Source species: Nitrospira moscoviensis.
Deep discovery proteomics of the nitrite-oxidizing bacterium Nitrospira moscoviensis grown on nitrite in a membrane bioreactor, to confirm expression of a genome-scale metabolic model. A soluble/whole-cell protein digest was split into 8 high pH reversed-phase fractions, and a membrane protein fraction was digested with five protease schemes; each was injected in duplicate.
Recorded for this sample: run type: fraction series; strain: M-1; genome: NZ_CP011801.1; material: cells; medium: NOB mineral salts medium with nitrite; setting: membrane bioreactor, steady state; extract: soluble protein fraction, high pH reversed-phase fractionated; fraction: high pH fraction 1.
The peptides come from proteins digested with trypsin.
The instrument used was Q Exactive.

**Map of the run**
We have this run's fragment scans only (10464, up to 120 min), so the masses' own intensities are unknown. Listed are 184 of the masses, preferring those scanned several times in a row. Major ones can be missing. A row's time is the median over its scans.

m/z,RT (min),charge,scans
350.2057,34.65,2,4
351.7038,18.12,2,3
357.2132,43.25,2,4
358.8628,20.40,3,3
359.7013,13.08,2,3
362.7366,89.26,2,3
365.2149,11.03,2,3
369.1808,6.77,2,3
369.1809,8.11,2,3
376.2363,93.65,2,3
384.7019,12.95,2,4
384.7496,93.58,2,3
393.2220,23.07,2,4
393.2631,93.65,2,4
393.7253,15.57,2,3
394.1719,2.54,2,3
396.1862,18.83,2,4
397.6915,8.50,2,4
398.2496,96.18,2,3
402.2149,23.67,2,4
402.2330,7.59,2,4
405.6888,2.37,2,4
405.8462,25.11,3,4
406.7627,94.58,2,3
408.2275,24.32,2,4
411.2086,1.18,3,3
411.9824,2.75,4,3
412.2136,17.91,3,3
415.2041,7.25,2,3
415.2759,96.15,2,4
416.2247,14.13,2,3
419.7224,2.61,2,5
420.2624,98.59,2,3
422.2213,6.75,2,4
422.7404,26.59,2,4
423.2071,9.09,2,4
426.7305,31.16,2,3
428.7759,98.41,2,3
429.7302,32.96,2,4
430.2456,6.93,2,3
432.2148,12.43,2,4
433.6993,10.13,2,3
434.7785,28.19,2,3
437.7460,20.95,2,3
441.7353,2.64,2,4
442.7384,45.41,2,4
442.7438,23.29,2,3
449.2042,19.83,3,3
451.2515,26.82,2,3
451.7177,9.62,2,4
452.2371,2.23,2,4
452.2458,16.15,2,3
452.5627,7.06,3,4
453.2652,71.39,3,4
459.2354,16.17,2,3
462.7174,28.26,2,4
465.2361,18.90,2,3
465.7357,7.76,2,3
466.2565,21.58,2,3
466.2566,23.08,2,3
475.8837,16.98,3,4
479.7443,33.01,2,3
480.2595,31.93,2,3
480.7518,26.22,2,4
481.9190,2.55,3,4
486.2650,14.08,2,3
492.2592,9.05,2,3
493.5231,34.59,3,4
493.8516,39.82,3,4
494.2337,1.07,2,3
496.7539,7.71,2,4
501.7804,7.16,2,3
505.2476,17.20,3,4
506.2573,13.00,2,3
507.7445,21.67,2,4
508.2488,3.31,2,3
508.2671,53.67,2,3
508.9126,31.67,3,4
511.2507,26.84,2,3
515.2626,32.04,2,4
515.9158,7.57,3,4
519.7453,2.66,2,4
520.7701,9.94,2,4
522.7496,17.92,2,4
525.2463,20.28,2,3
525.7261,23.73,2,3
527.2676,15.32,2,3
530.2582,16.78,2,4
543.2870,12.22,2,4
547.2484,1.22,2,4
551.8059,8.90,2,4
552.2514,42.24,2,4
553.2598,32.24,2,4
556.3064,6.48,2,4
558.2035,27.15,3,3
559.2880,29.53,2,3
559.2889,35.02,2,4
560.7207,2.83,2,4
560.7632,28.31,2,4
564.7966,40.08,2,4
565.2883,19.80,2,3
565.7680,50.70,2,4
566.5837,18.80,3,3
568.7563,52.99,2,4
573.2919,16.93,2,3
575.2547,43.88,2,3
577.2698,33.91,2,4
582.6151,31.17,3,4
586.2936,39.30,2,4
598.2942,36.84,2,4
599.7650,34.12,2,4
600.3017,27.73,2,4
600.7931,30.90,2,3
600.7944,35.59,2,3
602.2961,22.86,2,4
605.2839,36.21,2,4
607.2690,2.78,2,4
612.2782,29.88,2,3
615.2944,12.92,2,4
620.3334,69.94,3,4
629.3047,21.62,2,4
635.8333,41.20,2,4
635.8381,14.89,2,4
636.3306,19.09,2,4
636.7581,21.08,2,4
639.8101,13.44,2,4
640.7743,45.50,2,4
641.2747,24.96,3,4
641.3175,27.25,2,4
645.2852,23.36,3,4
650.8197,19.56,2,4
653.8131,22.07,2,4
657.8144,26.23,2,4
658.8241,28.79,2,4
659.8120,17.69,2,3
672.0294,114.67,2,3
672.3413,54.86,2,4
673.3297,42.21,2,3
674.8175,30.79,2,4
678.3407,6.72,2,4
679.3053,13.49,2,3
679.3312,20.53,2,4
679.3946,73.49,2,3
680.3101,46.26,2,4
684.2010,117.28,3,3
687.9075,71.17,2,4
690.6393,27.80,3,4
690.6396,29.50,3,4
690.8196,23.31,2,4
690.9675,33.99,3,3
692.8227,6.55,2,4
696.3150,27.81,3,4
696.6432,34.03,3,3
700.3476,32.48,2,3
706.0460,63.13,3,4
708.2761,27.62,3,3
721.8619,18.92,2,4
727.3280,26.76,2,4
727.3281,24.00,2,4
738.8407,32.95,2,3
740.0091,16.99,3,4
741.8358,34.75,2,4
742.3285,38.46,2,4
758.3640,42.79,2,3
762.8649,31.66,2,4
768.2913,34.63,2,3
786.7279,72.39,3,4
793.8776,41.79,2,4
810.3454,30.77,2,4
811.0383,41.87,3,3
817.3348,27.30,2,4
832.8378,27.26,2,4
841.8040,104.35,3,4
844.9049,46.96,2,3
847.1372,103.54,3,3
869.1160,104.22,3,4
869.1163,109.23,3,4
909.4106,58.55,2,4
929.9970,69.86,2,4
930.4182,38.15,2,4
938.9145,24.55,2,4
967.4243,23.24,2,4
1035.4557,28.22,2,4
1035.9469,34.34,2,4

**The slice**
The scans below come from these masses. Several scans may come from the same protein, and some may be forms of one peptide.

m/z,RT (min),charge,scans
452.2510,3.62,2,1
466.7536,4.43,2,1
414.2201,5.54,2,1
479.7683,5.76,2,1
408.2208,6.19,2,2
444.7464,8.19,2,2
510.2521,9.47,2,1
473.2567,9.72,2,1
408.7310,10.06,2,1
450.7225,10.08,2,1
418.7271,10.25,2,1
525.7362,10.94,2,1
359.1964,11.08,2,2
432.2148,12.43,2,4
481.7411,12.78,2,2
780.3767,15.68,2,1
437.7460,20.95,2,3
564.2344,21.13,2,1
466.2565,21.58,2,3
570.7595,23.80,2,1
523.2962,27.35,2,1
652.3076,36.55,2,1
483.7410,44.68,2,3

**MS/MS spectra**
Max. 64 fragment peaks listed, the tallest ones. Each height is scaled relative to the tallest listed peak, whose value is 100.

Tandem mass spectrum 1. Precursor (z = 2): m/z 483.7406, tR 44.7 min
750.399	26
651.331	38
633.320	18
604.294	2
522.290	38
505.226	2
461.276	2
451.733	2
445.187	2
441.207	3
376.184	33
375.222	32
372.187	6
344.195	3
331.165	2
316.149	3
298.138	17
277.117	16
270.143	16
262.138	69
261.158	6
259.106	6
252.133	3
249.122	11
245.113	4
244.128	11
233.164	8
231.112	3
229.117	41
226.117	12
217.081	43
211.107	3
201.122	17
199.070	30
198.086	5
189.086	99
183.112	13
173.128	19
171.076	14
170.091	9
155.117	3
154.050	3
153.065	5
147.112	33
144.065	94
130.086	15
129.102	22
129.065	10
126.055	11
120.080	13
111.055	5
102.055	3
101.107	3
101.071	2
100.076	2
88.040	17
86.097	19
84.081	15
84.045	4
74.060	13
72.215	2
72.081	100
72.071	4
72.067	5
Top hit: DTVEFLDK
Confidence: almost certain
What each peak is: 72.081 (immonium V), 189.086 (a2), 262.138 (y2), 217.081 (b2), 229.117 (internal-VE), 651.331 (y5), 522.290 (y4), 147.112 (y1), 376.184 (internal-VEF), 375.222 (y3), 199.070 (b2-H2O), 750.399 (y6), 129.102 (y1-H2O), 173.128 (internal-TV-CO), 86.097 (immonium L/I), 633.320 (y5-H2O), 201.122 (internal-TV), 88.040 (a1), 298.138 (b3-H2O), 277.117 (internal-EF), 84.081 (immonium K-NH3), 130.086 (y1-NH3), 120.080 (immonium F), 74.060 (immonium T), 183.112 (internal-TV-H2O), 249.122 (internal-EF-CO), 244.128 (y2-H2O), 233.164 (internal-FL-CO), 261.158 (internal-FL), 259.106 (internal-EF-H2O), 84.045 (immonium E-H2O), 245.113 (y2-NH3), 102.055 (immonium E), 211.107 (internal-VE-H2O), 316.149 (b3), 101.107 (immonium K), 505.226 (internal-EFLD), 445.187 (b4)

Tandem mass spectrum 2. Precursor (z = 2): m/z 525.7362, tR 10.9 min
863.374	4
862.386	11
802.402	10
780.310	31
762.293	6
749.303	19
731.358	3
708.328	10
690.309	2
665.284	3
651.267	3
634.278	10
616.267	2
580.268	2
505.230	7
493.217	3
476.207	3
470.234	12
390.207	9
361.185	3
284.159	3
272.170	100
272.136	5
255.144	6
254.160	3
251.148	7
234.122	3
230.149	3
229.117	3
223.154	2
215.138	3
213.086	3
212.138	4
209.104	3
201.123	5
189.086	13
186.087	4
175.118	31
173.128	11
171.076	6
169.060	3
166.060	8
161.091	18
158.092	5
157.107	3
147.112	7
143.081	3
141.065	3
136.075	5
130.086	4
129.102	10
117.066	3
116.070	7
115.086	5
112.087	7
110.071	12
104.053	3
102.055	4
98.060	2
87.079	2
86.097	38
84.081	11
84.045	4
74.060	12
Top hit: TSLDEDQSR
Confidence: almost certain
What each peak is: 86.097 (immonium L/I), 175.118 (y1), 749.303 (y6), 161.091 (a2), 189.086 (b2), 74.060 (a1), 862.386 (y7), 634.278 (y5), 390.207 (y3), 505.230 (y4), 112.087 (immonium R-NH3), 171.076 (b2-H2O), 158.092 (y1-NH3), 84.045 (immonium E-H2O), 102.055 (immonium E), 284.159 (b3-H2O), 157.107 (y1-H2O), 616.267 (y5-H2O)

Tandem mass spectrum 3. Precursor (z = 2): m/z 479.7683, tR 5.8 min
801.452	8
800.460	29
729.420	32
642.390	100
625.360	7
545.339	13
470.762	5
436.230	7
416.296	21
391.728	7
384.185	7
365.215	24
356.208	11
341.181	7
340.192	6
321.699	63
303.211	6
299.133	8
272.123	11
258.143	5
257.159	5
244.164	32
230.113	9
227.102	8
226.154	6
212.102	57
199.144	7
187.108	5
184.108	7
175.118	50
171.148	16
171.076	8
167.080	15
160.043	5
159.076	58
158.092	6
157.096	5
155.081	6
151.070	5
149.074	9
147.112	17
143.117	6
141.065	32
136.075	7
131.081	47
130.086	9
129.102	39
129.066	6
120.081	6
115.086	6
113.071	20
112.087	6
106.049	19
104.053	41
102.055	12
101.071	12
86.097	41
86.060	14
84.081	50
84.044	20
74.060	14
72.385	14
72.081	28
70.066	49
Top hit: GTASPELKR
Confidence: almost certain
What each peak is: 642.390 (y5), 321.699 (y5^2), 159.076 (b2), 212.102 (b3-H2O), 84.081 (immonium K-NH3), 175.118 (y1), 70.066 (immonium P), 131.081 (a2), 86.097 (immonium L/I), 729.420 (y6), 141.065 (b2-H2O), 800.460 (y7), 365.215 (y6^2), 416.296 (y3), 84.044 (immonium E-H2O), 74.060 (immonium T), 545.339 (y4), 102.055 (immonium E), 356.208 (y6-H2O^2), 230.113 (b3), 299.133 (b4-H2O), 227.102 (internal-PE), 391.728 (y7-H2O^2), 625.360 (y5-NH3), 303.211 (y2), 158.092 (y1-NH3), 112.087 (immonium R-NH3), 470.762 (p-H2O^2)

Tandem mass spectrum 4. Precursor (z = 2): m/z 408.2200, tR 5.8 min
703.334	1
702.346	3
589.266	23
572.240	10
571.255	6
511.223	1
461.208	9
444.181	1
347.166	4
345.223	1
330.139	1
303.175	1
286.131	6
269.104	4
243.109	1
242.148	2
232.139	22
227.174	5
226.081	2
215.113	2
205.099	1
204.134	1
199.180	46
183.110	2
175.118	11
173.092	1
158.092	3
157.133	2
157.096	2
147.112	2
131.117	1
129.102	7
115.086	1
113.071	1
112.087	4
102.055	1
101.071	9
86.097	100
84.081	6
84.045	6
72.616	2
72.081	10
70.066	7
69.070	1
Top hit: LIQNDGR
Confidence: almost certain
What each peak is: 86.097 (immonium L/I), 199.180 (a2), 589.266 (y5), 232.139 (y2), 175.118 (y1), 572.240 (y5-NH3), 101.071 (immonium Q), 461.208 (y4), 571.255 (y5-H2O), 286.131 (y5-H2O^2), 84.045 (immonium Q-NH3), 227.174 (b2), 112.087 (immonium R-NH3), 347.166 (y3), 158.092 (y1-NH3), 702.346 (y6), 215.113 (y2-NH3), 242.148 (internal-IQ), 444.181 (y4-NH3), 330.139 (y3-NH3), 243.109 (internal-QN)

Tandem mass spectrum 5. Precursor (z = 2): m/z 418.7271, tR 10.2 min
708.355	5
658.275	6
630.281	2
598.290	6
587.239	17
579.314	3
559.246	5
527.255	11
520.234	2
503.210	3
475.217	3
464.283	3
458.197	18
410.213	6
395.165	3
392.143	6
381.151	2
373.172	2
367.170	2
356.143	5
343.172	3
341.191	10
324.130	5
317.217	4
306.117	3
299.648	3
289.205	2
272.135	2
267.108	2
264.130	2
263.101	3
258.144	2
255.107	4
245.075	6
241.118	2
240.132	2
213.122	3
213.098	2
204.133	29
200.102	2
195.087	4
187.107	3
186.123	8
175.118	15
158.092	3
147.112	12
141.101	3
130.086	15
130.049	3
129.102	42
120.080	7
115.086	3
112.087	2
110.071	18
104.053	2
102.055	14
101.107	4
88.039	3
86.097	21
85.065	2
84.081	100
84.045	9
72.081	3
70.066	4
Top hit: KEDFIGK
Confidence: almost certain
What each peak is: 84.081 (immonium K-NH3), 129.102 (y1-H2O), 204.133 (y2), 86.097 (immonium L/I), 130.086 (y1-NH3), 102.055 (immonium E), 147.112 (y1), 84.045 (immonium E-H2O), 186.123 (y2-H2O), 120.080 (immonium F), 392.143 (internal-EDF), 410.213 (p-NH3^2), 708.355 (y6), 356.143 (b3-NH3), 317.217 (y3), 101.107 (a1), 464.283 (y4), 579.314 (y5), 187.107 (y2-NH3), 88.039 (immonium D), 503.210 (b4-NH3), 240.132 (b2-H2O), 520.234 (b4), 241.118 (b2-NH3), 373.172 (b3), 258.144 (b2)

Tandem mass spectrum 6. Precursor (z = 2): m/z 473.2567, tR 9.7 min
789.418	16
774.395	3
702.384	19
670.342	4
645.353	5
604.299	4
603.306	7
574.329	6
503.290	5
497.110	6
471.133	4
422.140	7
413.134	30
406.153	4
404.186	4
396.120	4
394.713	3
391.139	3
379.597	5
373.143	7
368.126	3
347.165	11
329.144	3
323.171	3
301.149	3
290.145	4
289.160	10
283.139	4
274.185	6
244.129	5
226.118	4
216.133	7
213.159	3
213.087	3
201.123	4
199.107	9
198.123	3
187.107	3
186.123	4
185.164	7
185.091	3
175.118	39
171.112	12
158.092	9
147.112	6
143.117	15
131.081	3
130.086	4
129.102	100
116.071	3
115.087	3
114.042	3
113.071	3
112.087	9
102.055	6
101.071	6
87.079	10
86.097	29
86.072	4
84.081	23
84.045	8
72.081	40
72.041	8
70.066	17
Top hit: (+57.02)-VSGAAGTVAR
Confidence: highly likely
What each peak is: 129.102 (a1), 72.081 (immonium V), 175.118 (y1), 702.384 (y8), 789.418 (y9), 143.117 (internal-VA-CO), 171.112 (internal-VA), 112.087 (immonium R-NH3), 158.092 (y1-NH3), 216.133 (a2), 574.329 (y6), 503.290 (y5), 244.129 (b2), 283.139 (b3-H2O), 226.118 (b2-H2O), 201.123 (internal-TV), 301.149 (b3)

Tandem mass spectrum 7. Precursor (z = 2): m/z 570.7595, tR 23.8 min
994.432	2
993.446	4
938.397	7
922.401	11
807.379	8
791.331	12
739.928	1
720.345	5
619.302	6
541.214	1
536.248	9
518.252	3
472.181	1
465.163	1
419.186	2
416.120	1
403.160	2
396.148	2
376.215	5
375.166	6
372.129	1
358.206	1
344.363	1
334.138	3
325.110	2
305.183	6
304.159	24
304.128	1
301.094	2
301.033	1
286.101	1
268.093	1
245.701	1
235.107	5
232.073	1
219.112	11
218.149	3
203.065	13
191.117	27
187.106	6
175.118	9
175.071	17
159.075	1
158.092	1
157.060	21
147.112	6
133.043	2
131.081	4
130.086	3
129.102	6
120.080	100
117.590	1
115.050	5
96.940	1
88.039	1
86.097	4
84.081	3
Top hit: FADSTTVDER
Confidence: almost certain
What each peak is: 120.080 (immonium F), 191.117 (a2), 304.159 (y2), 175.071 (internal-DS-CO), 203.065 (internal-DS), 922.401 (y8), 219.112 (b2), 175.118 (y1), 807.379 (y7), 619.302 (y5), 720.345 (y6), 993.446 (y9), 334.138 (b3), 518.252 (y4), 403.160 (b4-H2O), 419.186 (y3), 158.092 (y1-NH3), 88.039 (immonium D)

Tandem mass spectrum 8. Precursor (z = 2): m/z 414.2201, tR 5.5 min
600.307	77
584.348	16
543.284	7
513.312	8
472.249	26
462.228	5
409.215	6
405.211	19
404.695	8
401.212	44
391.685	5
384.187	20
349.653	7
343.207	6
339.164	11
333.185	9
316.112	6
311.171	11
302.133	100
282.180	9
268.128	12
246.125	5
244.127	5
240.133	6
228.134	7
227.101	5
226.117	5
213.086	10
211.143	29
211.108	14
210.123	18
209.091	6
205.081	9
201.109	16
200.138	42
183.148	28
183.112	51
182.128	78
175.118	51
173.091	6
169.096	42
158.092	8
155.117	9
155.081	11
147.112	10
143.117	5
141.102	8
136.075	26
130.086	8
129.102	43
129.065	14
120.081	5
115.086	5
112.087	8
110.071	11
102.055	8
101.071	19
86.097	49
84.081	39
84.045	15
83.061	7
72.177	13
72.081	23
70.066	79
Top hit: QVGAAPER
Confidence: almost certain
What each peak is: 70.066 (immonium P), 600.307 (y6), 175.118 (y1), 401.212 (y3), 200.138 (a2), 472.249 (y4), 72.081 (immonium V), 384.187 (y3-NH3), 101.071 (a1), 405.211 (p-H2O^2), 210.123 (b2-H2O), 84.045 (immonium E-H2O), 211.108 (b2-NH3), 268.128 (b3-NH3), 339.164 (b4-NH3), 158.092 (y1-NH3), 102.055 (immonium E), 112.087 (immonium R-NH3), 543.284 (y5), 228.134 (b2), 409.215 (b5-H2O), 240.133 (internal-AAP)

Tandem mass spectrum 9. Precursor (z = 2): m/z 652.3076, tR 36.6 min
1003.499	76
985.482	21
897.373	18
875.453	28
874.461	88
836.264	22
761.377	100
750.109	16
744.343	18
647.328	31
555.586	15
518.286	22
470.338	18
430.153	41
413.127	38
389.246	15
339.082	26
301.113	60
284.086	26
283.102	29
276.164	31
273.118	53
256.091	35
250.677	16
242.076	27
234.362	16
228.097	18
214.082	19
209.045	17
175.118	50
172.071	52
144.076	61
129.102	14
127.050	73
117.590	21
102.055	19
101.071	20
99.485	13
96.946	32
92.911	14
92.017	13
Top hit: (+57.02)-NEEINEELTR
Confidence: more likely than not
Not ruled out: NE(+57.02)EINEELTR (less likely)
What each peak is for the first candidate: 761.377 (y6), 874.461 (y7), 1003.499 (y8), 144.076 (a1), 301.113 (b2), 273.118 (a2), 172.071 (b1), 175.118 (y1), 430.153 (b3), 413.127 (b3-NH3), 276.164 (y2), 647.328 (y5), 283.102 (b2-H2O), 284.086 (b2-NH3), 518.286 (y4), 985.482 (y8-H2O), 102.055 (immonium E), 744.343 (y6-NH3), 389.246 (y3)

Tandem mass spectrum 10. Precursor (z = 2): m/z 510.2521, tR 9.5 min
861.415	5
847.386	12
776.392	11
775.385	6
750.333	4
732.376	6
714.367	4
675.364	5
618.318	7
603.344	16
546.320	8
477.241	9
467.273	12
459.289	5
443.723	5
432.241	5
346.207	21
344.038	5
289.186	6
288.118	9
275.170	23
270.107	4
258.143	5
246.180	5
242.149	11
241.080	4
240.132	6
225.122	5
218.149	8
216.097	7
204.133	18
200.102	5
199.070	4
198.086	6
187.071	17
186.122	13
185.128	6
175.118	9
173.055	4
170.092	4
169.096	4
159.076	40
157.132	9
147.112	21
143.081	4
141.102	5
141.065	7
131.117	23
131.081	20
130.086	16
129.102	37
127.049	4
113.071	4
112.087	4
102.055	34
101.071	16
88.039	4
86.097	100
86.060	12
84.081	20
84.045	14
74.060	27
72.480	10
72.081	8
Top hit: none found

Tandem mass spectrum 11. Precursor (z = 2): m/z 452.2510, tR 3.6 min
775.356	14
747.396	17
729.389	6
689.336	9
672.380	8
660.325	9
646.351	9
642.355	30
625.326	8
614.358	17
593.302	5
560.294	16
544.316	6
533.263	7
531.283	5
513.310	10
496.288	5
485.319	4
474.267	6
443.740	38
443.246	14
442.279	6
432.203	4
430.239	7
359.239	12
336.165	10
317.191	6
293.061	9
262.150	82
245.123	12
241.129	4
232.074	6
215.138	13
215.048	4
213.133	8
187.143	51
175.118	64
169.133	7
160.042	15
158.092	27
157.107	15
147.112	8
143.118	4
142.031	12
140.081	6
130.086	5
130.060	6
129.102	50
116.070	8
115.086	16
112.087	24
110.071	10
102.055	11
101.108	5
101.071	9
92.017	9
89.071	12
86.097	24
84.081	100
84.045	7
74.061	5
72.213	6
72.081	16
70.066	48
Top hit: RTLAAESR
Confidence: almost certain
What each peak is: 262.150 (y2), 175.118 (y1), 443.740 (p-NH3^2), 642.355 (b6), 158.092 (y1-NH3), 86.097 (immonium L/I), 112.087 (immonium R-NH3), 614.358 (a6), 747.396 (y7), 157.107 (y1-H2O), 443.246 (p-H2O^2), 245.123 (y2-NH3), 102.055 (immonium E), 513.310 (b5), 646.351 (y6), 625.326 (b6-NH3), 533.263 (y5), 84.045 (immonium E-H2O), 729.389 (b7), 442.279 (b4), 74.061 (immonium T), 496.288 (b5-NH3), 241.129 (b2-NH3), 485.319 (a5)

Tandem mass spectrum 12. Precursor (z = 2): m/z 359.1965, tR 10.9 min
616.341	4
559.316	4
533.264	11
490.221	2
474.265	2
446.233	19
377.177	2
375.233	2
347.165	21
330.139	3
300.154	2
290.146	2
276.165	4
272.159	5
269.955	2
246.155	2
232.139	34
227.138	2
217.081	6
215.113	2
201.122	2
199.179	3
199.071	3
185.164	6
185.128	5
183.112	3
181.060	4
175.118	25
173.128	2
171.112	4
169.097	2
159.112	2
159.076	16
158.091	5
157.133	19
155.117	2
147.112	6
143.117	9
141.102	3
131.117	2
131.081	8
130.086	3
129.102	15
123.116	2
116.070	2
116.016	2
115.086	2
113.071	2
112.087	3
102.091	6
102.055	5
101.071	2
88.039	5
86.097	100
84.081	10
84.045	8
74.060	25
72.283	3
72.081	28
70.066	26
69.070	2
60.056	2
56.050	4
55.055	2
Top hit: TGLVN(+0.98)GR
Confidence: almost certain
What each peak is: 86.097 (immonium L/I), 232.139 (y2), 72.081 (immonium V), 175.118 (y1), 74.060 (a1), 347.165 (y3), 446.233 (y4), 159.076 (b2), 143.117 (internal-GL-CO), 131.081 (a2), 272.159 (b3), 158.091 (y1-NH3), 171.112 (internal-GL), 616.341 (y6), 559.316 (y5), 330.139 (y3-NH3), 112.087 (immonium R-NH3), 215.113 (y2-NH3)

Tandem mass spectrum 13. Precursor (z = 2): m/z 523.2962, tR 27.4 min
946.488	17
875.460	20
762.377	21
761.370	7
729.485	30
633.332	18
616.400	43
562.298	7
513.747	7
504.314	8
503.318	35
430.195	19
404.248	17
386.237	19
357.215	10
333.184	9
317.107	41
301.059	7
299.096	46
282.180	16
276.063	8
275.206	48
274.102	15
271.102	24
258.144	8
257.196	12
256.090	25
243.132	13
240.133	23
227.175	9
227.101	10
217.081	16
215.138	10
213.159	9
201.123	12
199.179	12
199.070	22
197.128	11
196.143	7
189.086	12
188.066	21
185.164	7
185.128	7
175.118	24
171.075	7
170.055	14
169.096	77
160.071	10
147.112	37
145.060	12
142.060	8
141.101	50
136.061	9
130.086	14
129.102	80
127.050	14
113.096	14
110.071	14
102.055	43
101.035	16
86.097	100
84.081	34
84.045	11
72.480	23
Top hit: (+43.01)-GSELIVEKK
Confidence: highly likely
What each peak is: 86.097 (immonium L/I), 129.102 (y1-H2O), 275.206 (y2), 299.096 (b3-H2O), 102.055 (immonium E), 616.400 (y5), 317.107 (b3), 147.112 (y1), 503.318 (y4), 84.081 (immonium K-NH3), 729.485 (y6), 188.066 (b2), 430.195 (b4), 386.237 (y3-H2O), 404.248 (y3), 101.035 (b1), 170.055 (b2-H2O), 130.086 (y1-NH3), 257.196 (y2-H2O), 84.045 (immonium E-H2O), 357.215 (internal-VEK), 160.071 (a2)

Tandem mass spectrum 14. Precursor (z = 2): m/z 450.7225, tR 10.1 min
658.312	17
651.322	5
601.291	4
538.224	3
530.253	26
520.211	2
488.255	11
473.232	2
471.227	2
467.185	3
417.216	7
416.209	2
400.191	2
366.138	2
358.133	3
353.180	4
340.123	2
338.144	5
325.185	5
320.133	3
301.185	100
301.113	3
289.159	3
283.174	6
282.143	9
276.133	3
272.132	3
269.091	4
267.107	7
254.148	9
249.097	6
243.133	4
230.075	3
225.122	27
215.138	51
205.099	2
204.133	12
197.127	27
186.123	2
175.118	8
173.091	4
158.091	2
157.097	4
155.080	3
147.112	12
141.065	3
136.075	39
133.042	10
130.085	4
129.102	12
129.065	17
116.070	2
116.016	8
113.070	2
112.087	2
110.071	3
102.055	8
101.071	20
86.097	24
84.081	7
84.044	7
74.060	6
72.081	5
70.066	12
Top hit: ELGAGGDPGK
Confidence: almost certain
What each peak is: 301.185 (y3), 215.138 (a2), 225.122 (b2-H2O), 530.253 (y6), 86.097 (immonium L/I), 101.071 (internal-GA-CO), 658.312 (y8), 129.065 (internal-GA), 147.112 (y1), 129.102 (y1-H2O), 70.066 (immonium P), 204.133 (y2), 282.143 (b3-H2O), 102.055 (a1), 84.081 (immonium K-NH3), 84.044 (immonium E-H2O), 283.174 (y3-H2O), 130.085 (y1-NH3), 243.133 (b2), 601.291 (y7), 353.180 (b4-H2O), 230.075 (internal-GGD), 301.113 (internal-AGGD), 155.080 (internal-PG), 473.232 (y5), 416.209 (y4), 186.123 (y2-H2O)

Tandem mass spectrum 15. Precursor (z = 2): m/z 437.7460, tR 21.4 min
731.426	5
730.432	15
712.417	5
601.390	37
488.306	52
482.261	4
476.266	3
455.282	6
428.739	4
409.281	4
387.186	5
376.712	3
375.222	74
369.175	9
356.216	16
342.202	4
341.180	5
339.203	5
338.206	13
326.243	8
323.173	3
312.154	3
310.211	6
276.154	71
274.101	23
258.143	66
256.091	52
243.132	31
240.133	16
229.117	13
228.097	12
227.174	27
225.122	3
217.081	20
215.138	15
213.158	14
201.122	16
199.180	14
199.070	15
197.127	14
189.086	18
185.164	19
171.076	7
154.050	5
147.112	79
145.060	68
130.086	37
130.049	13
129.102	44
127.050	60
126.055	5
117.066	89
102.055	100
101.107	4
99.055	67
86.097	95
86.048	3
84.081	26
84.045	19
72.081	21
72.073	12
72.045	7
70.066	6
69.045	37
Top hit: GSELIVEK
Confidence: almost certain
What each peak is: 102.055 (immonium E), 86.097 (immonium L/I), 117.066 (a2), 147.112 (y1), 375.222 (y3), 276.154 (y2), 145.060 (b2), 258.143 (y2-H2O), 127.050 (b2-H2O), 256.091 (b3-H2O), 488.306 (y4), 129.102 (y1-H2O), 130.086 (y1-NH3), 601.390 (y5), 243.132 (internal-EL), 227.174 (internal-LI), 84.081 (immonium K-NH3), 274.101 (b3), 72.081 (immonium V), 217.081 (internal-SE), 84.045 (immonium E-H2O), 185.164 (internal-IV-CO), 189.086 (internal-SE-CO), 356.216 (internal-ELI), 201.122 (internal-VE-CO), 199.070 (internal-SE-H2O), 730.432 (y6), 215.138 (internal-EL-CO), 213.158 (internal-IV), 199.180 (internal-LI-CO), 338.206 (internal-ELI-H2O), 229.117 (internal-VE), 369.175 (b4-H2O), 326.243 (internal-LIV), 455.282 (internal-ELIV), 387.186 (b4), 712.417 (y6-H2O), 101.107 (immonium K), 342.202 (internal-IVE), 482.261 (b5-H2O), 428.739 (p-H2O^2), 225.122 (internal-EL-H2O)

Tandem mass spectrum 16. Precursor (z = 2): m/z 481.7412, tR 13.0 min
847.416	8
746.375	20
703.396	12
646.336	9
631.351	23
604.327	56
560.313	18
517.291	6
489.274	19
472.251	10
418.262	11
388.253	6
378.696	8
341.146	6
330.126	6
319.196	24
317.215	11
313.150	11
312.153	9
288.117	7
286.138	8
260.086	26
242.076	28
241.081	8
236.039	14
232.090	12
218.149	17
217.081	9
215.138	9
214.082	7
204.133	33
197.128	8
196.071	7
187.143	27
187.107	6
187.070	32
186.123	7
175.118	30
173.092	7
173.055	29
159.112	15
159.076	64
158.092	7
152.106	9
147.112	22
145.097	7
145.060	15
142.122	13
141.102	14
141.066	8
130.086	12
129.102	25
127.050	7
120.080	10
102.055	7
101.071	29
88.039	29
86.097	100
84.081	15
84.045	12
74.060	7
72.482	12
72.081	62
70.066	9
Top hit: DAQEEAIGK selected as M+2
Confidence: highly likely
What each peak is: 86.097 (immonium L/I), 159.076 (a2), 204.133 (y2), 187.070 (b2), 88.039 (a1), 101.071 (immonium Q), 129.102 (y1-H2O), 147.112 (y1), 84.081 (immonium K-NH3), 130.086 (y1-NH3), 84.045 (immonium E-H2O), 317.215 (y3), 646.336 (y6), 378.696 (y7-H2O^2), 186.123 (y2-H2O), 102.055 (immonium E), 187.107 (y2-NH3), 330.126 (internal-EEA), 388.253 (y4), 517.291 (y5)

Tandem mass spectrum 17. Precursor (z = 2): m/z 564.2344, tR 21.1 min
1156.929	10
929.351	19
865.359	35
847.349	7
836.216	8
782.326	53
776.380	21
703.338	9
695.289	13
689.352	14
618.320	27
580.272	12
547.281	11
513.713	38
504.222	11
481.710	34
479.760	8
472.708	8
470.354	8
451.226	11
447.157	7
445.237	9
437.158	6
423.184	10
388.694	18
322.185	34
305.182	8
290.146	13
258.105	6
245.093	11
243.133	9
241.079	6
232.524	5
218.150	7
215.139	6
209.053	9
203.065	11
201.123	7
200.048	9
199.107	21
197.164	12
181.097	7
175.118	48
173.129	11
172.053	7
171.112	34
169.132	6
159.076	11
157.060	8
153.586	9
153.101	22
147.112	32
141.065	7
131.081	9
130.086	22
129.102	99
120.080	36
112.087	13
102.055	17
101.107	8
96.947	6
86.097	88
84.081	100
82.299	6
Top hit: TPM(+15.99)SDEEFR
Confidence: almost certain
What each peak is: 782.326 (y6), 175.118 (y1), 513.713 (y8^2), 120.080 (immonium F), 865.359 (y7-CH4SO), 322.185 (y2), 171.112 (a2), 481.710 (y8-CH4SO^2), 199.107 (b2), 929.351 (y7), 102.055 (immonium E), 112.087 (immonium R-NH3), 695.289 (y5), 580.272 (y4), 451.226 (y3), 181.097 (b2-H2O)

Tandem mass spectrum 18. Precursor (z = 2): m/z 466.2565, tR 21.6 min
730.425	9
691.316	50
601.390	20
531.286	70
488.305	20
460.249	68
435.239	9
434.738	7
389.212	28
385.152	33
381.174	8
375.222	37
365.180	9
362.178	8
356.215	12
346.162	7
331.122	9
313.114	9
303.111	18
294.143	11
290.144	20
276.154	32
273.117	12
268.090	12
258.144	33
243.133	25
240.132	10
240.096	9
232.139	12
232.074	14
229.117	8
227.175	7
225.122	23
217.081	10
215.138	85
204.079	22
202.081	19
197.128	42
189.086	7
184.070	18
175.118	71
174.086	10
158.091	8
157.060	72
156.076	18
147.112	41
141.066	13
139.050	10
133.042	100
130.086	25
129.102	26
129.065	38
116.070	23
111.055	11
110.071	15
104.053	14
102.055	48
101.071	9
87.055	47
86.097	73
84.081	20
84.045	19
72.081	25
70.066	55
Against scan 15, this peptide measures about 57.02 Da heavier. Shared peaks include scan 15's y1, y2, y3, y4, y5 and y6. Shifted by that mass: that scan's b2 to 202.081, b3 to 331.122.
Top hit: (+57.02)-GSELIVEK
Confidence: more likely than not
What each peak is: 86.097 (immonium L/I), 102.055 (immonium E), 87.055 (a1), 147.112 (y1), 375.222 (y3), 258.144 (y2-H2O), 276.154 (y2), 129.102 (y1-H2O), 130.086 (y1-NH3), 72.081 (immonium V), 84.081 (immonium K-NH3), 488.305 (y4), 601.390 (y5), 84.045 (immonium E-H2O), 202.081 (b2), 184.070 (b2-H2O), 356.215 (internal-ELI), 174.086 (a2), 331.122 (b3), 313.114 (b3-H2O), 730.425 (y6)

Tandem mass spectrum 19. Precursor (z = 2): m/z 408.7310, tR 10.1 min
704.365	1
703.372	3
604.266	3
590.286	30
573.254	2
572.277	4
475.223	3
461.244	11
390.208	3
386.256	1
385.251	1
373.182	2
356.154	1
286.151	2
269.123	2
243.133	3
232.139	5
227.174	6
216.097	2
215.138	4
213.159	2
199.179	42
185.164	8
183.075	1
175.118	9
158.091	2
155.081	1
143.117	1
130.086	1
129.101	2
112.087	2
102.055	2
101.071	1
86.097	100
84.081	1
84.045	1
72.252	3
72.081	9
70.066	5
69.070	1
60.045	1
Top hit: LIEASQR
Confidence: almost certain
What each peak is: 86.097 (immonium L/I), 199.179 (a2), 590.286 (y5), 461.244 (y4), 175.118 (y1), 227.174 (b2), 572.277 (y5-H2O), 215.138 (internal-IE-CO), 703.372 (y6), 243.133 (internal-IE), 390.208 (y3), 216.097 (internal-SQ), 102.055 (immonium E), 286.151 (y2-NH3), 573.254 (y5-NH3), 373.182 (y3-NH3), 158.091 (y1-NH3), 112.087 (immonium R-NH3), 84.045 (immonium E-H2O), 101.071 (immonium Q), 60.045 (immonium S)

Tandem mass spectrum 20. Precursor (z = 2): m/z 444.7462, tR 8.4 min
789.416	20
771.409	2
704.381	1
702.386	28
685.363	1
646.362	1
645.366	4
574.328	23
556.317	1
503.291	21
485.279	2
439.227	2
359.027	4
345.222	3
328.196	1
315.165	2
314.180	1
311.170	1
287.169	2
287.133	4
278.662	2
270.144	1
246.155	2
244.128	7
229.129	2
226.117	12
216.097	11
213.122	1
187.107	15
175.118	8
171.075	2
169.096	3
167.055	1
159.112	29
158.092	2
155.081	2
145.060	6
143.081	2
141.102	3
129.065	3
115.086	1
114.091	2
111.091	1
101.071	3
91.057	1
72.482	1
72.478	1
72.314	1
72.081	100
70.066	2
Against scan 6, this peptide measures about 57.02 Da lighter. Shared peaks include that scan's y1, y5, y6, y8 and y9. Moved by the same mass: scan 6's b2 to 187.107, b3 to 244.128.
Top hit: VSGAAGTVAR
Confidence: almost certain
What each peak is: 72.081 (immonium V), 159.112 (a2), 702.386 (y8), 574.328 (y6), 503.291 (y5), 789.416 (y9), 187.107 (b2), 226.117 (b3-H2O), 216.097 (internal-SGA), 175.118 (y1), 244.128 (b3), 145.060 (internal-SG), 287.133 (internal-SGAA), 645.366 (y7), 169.096 (b2-H2O), 129.065 (internal-GA), 345.222 (y3), 101.071 (internal-GA-CO), 287.169 (a4), 229.129 (y2-NH3), 771.409 (y9-H2O), 278.662 (y6-H2O^2), 246.155 (y2), 315.165 (b4), 158.092 (y1-NH3), 485.279 (y5-H2O), 143.081 (internal-AA), 556.317 (y6-H2O), 115.086 (internal-AA-CO), 328.196 (y3-NH3), 314.180 (y7-H2O^2), 685.363 (y8-NH3)

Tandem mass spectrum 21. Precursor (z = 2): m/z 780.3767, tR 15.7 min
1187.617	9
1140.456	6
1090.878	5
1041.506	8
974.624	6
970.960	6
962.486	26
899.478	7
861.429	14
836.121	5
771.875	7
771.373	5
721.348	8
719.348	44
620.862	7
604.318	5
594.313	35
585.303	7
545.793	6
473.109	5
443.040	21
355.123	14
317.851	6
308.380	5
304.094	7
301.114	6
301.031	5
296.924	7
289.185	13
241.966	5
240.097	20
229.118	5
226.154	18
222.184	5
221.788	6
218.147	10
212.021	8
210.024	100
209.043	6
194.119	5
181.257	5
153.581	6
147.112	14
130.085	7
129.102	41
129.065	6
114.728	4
Top hit: EQDPKTGEEGSIAAK
Confidence: almost certain
What each peak is: 129.102 (y1-H2O), 594.313 (y12^2), 962.486 (y10), 240.097 (b2-H2O), 355.123 (b3-H2O), 861.429 (y9), 147.112 (y1), 289.185 (y3), 218.147 (y2), 1187.617 (y12), 585.303 (y12-H2O^2), 130.085 (y1-NH3), 771.875 (p-NH3^2), 545.793 (y11^2), 1140.456 (b11-H2O), 771.373 (p-H2O^2)

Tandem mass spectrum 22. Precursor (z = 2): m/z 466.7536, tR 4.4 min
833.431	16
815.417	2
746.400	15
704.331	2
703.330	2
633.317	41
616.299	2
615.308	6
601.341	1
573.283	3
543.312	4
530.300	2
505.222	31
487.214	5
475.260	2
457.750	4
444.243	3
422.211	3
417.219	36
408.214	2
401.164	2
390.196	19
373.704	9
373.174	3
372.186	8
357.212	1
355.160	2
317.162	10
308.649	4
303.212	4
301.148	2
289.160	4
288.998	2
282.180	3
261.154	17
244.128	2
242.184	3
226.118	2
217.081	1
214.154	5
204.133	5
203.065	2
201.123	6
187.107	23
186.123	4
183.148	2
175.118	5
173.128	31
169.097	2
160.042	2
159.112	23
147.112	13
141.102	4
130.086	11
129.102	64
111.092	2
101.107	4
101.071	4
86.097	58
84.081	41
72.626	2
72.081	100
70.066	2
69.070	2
Top hit: VSIKDEGGK
Confidence: almost certain
What each peak is: 72.081 (immonium V), 129.102 (y1-H2O), 86.097 (immonium L/I), 633.317 (y6), 84.081 (immonium K-NH3), 417.219 (y8^2), 173.128 (internal-SI-CO), 505.222 (y5), 159.112 (a2), 187.107 (b2), 390.196 (y4), 261.154 (y3), 833.431 (y8), 746.400 (y7), 147.112 (y1), 130.086 (y1-NH3), 317.162 (y6^2), 373.704 (y7^2), 372.186 (y4-H2O), 201.123 (internal-SI), 615.308 (y6-H2O), 204.133 (y2), 487.214 (y5-H2O), 101.107 (immonium K), 186.123 (y2-H2O), 543.312 (b5), 308.649 (y6-NH3^2), 457.750 (p-H2O^2), 242.184 (internal-IK), 444.243 (internal-SIKD), 282.180 (b3-H2O), 244.128 (y3-NH3), 815.417 (y8-H2O), 169.097 (b2-H2O), 408.214 (y8-H2O^2), 357.212 (internal-IKD)

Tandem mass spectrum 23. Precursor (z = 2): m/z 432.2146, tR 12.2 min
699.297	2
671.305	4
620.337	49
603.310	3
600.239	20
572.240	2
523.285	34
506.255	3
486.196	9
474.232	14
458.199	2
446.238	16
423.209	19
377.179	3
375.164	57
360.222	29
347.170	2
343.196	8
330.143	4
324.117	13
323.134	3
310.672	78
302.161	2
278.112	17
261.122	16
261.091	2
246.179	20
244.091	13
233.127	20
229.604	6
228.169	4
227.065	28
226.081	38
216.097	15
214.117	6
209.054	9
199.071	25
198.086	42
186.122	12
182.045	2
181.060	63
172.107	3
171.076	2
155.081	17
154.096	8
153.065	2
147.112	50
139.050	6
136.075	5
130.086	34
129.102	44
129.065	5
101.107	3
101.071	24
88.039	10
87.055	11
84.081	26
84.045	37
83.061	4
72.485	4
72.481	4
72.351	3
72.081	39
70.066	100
Top hit: QDPYNVK
Confidence: almost certain
What each peak is: 70.066 (immonium P), 310.672 (y5^2), 375.164 (internal-PYN), 147.112 (y1), 620.337 (y5), 129.102 (y1-H2O), 72.081 (immonium V), 226.081 (b2-H2O), 84.045 (immonium Q-NH3), 523.285 (y4), 130.086 (y1-NH3), 360.222 (y3), 227.065 (b2-NH3), 84.081 (immonium K-NH3), 101.071 (a1), 233.127 (internal-PY-CO), 246.179 (y2), 600.239 (b5-H2O), 423.209 (p-H2O^2), 278.112 (internal-YN), 261.122 (internal-PY), 216.097 (a2), 474.232 (internal-PYNV), 244.091 (b2), 324.117 (b3-NH3), 186.122 (internal-NV-CO), 87.055 (immonium N), 88.039 (immonium D), 486.196 (b4-H2O), 343.196 (y3-NH3), 214.117 (internal-NV), 136.075 (immonium Y), 228.169 (y2-H2O), 323.134 (b3-H2O), 377.179 (internal-YNV), 101.107 (immonium K), 603.310 (y5-NH3), 506.255 (y4-NH3), 302.161 (y5-NH3^2)

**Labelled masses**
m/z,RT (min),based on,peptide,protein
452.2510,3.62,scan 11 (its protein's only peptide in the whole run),RTLAAESR,Uncharacterized protein (A0A0K2GJU4) (rests on one peptide)
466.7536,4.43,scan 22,VSIKDEGGK,rpoC
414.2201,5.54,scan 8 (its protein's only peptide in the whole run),QVGAAPER,phosphoglycolate phosphatase (A0A0K2GJ61) (rests on one peptide)
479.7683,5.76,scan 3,GTASPELKR,pepP
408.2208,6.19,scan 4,LIQNDGR,zwf1
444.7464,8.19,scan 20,VSGAAGTVAR,rpoC
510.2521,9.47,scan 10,not assigned,-
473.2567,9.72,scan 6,(+57.02)-VSGAAGTVAR,rpoC
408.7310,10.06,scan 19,LIEASQR,pepP
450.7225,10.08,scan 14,ELGAGGDPGK,rpoC
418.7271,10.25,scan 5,KEDFIGK,rpoC
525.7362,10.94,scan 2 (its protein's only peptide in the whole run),TSLDEDQSR,mraZ (rests on one peptide)
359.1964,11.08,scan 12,TGLVN(+0.98)GR,pepP
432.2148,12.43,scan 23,QDPYNVK,"Putative Nitrite oxidoreductase, cytochrome c containing membrane subunit (A0A0K2GHE3)"
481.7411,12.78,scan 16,DAQEEAIGK selected as M+2,pepP
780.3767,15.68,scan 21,EQDPKTGEEGSIAAK,"Putative Nitrite oxidoreductase, cytochrome c containing membrane subunit (A0A0K2GHE3)"
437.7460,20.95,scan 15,GSELIVEK,"Putative Nitrite oxidoreductase, cytochrome c containing membrane subunit (A0A0K2GHE3)"
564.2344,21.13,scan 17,TPM(+15.99)SDEEFR,zwf1
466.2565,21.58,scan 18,(+57.02)-GSELIVEK (uncertain),"Putative Nitrite oxidoreductase, cytochrome c containing membrane subunit (A0A0K2GHE3), if the peptide is right"
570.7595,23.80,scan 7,FADSTTVDER,"Putative Nitrite oxidoreductase, cytochrome c containing membrane subunit (A0A0K2GHE3)"
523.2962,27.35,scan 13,(+43.01)-GSELIVEKK,"Putative Nitrite oxidoreductase, cytochrome c containing membrane subunit (A0A0K2GHE3)"
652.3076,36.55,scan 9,(+57.02)-NEEINEELTR (site uncertain),rpoC
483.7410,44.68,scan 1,DTVEFLDK,rpoC

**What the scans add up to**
- Scans 1, 5, 6, 9, 14, 20 and 22: 6 peptides of DNA-directed RNA polymerase subunit beta' (rpoC, A0A0K2G9J9). These scans cover residues 604-611, 638-644, 688-697, 843-852, 1067-1075 and 1079-1088 of its 1395 residues.
- Scans 3, 12, 16 and 19: 4 peptides of Xaa-Pro aminopeptidase (pepP, A0A0K2GFL6). These scans cover residues 146-152, 254-262, 269-277 and 302-308 of its 383 residues.
- Scans 4 and 17: 2 peptides of Glucose-6-phosphate 1-dehydrogenase (zwf1, A0A0K2GB65). These scans cover residues 64-72 and 503-509 of its 514 residues.
- Scans 7, 13, 15, 21 and 23: 5 peptides of Putative Nitrite oxidoreductase, cytochrome c containing membrane subunit (NITMOv2_3640, A0A0K2GHE3). These scans cover residues 191-199, 241-247, 265-274 and 397-411 of its 591 residues. Scan 18 may belong here too.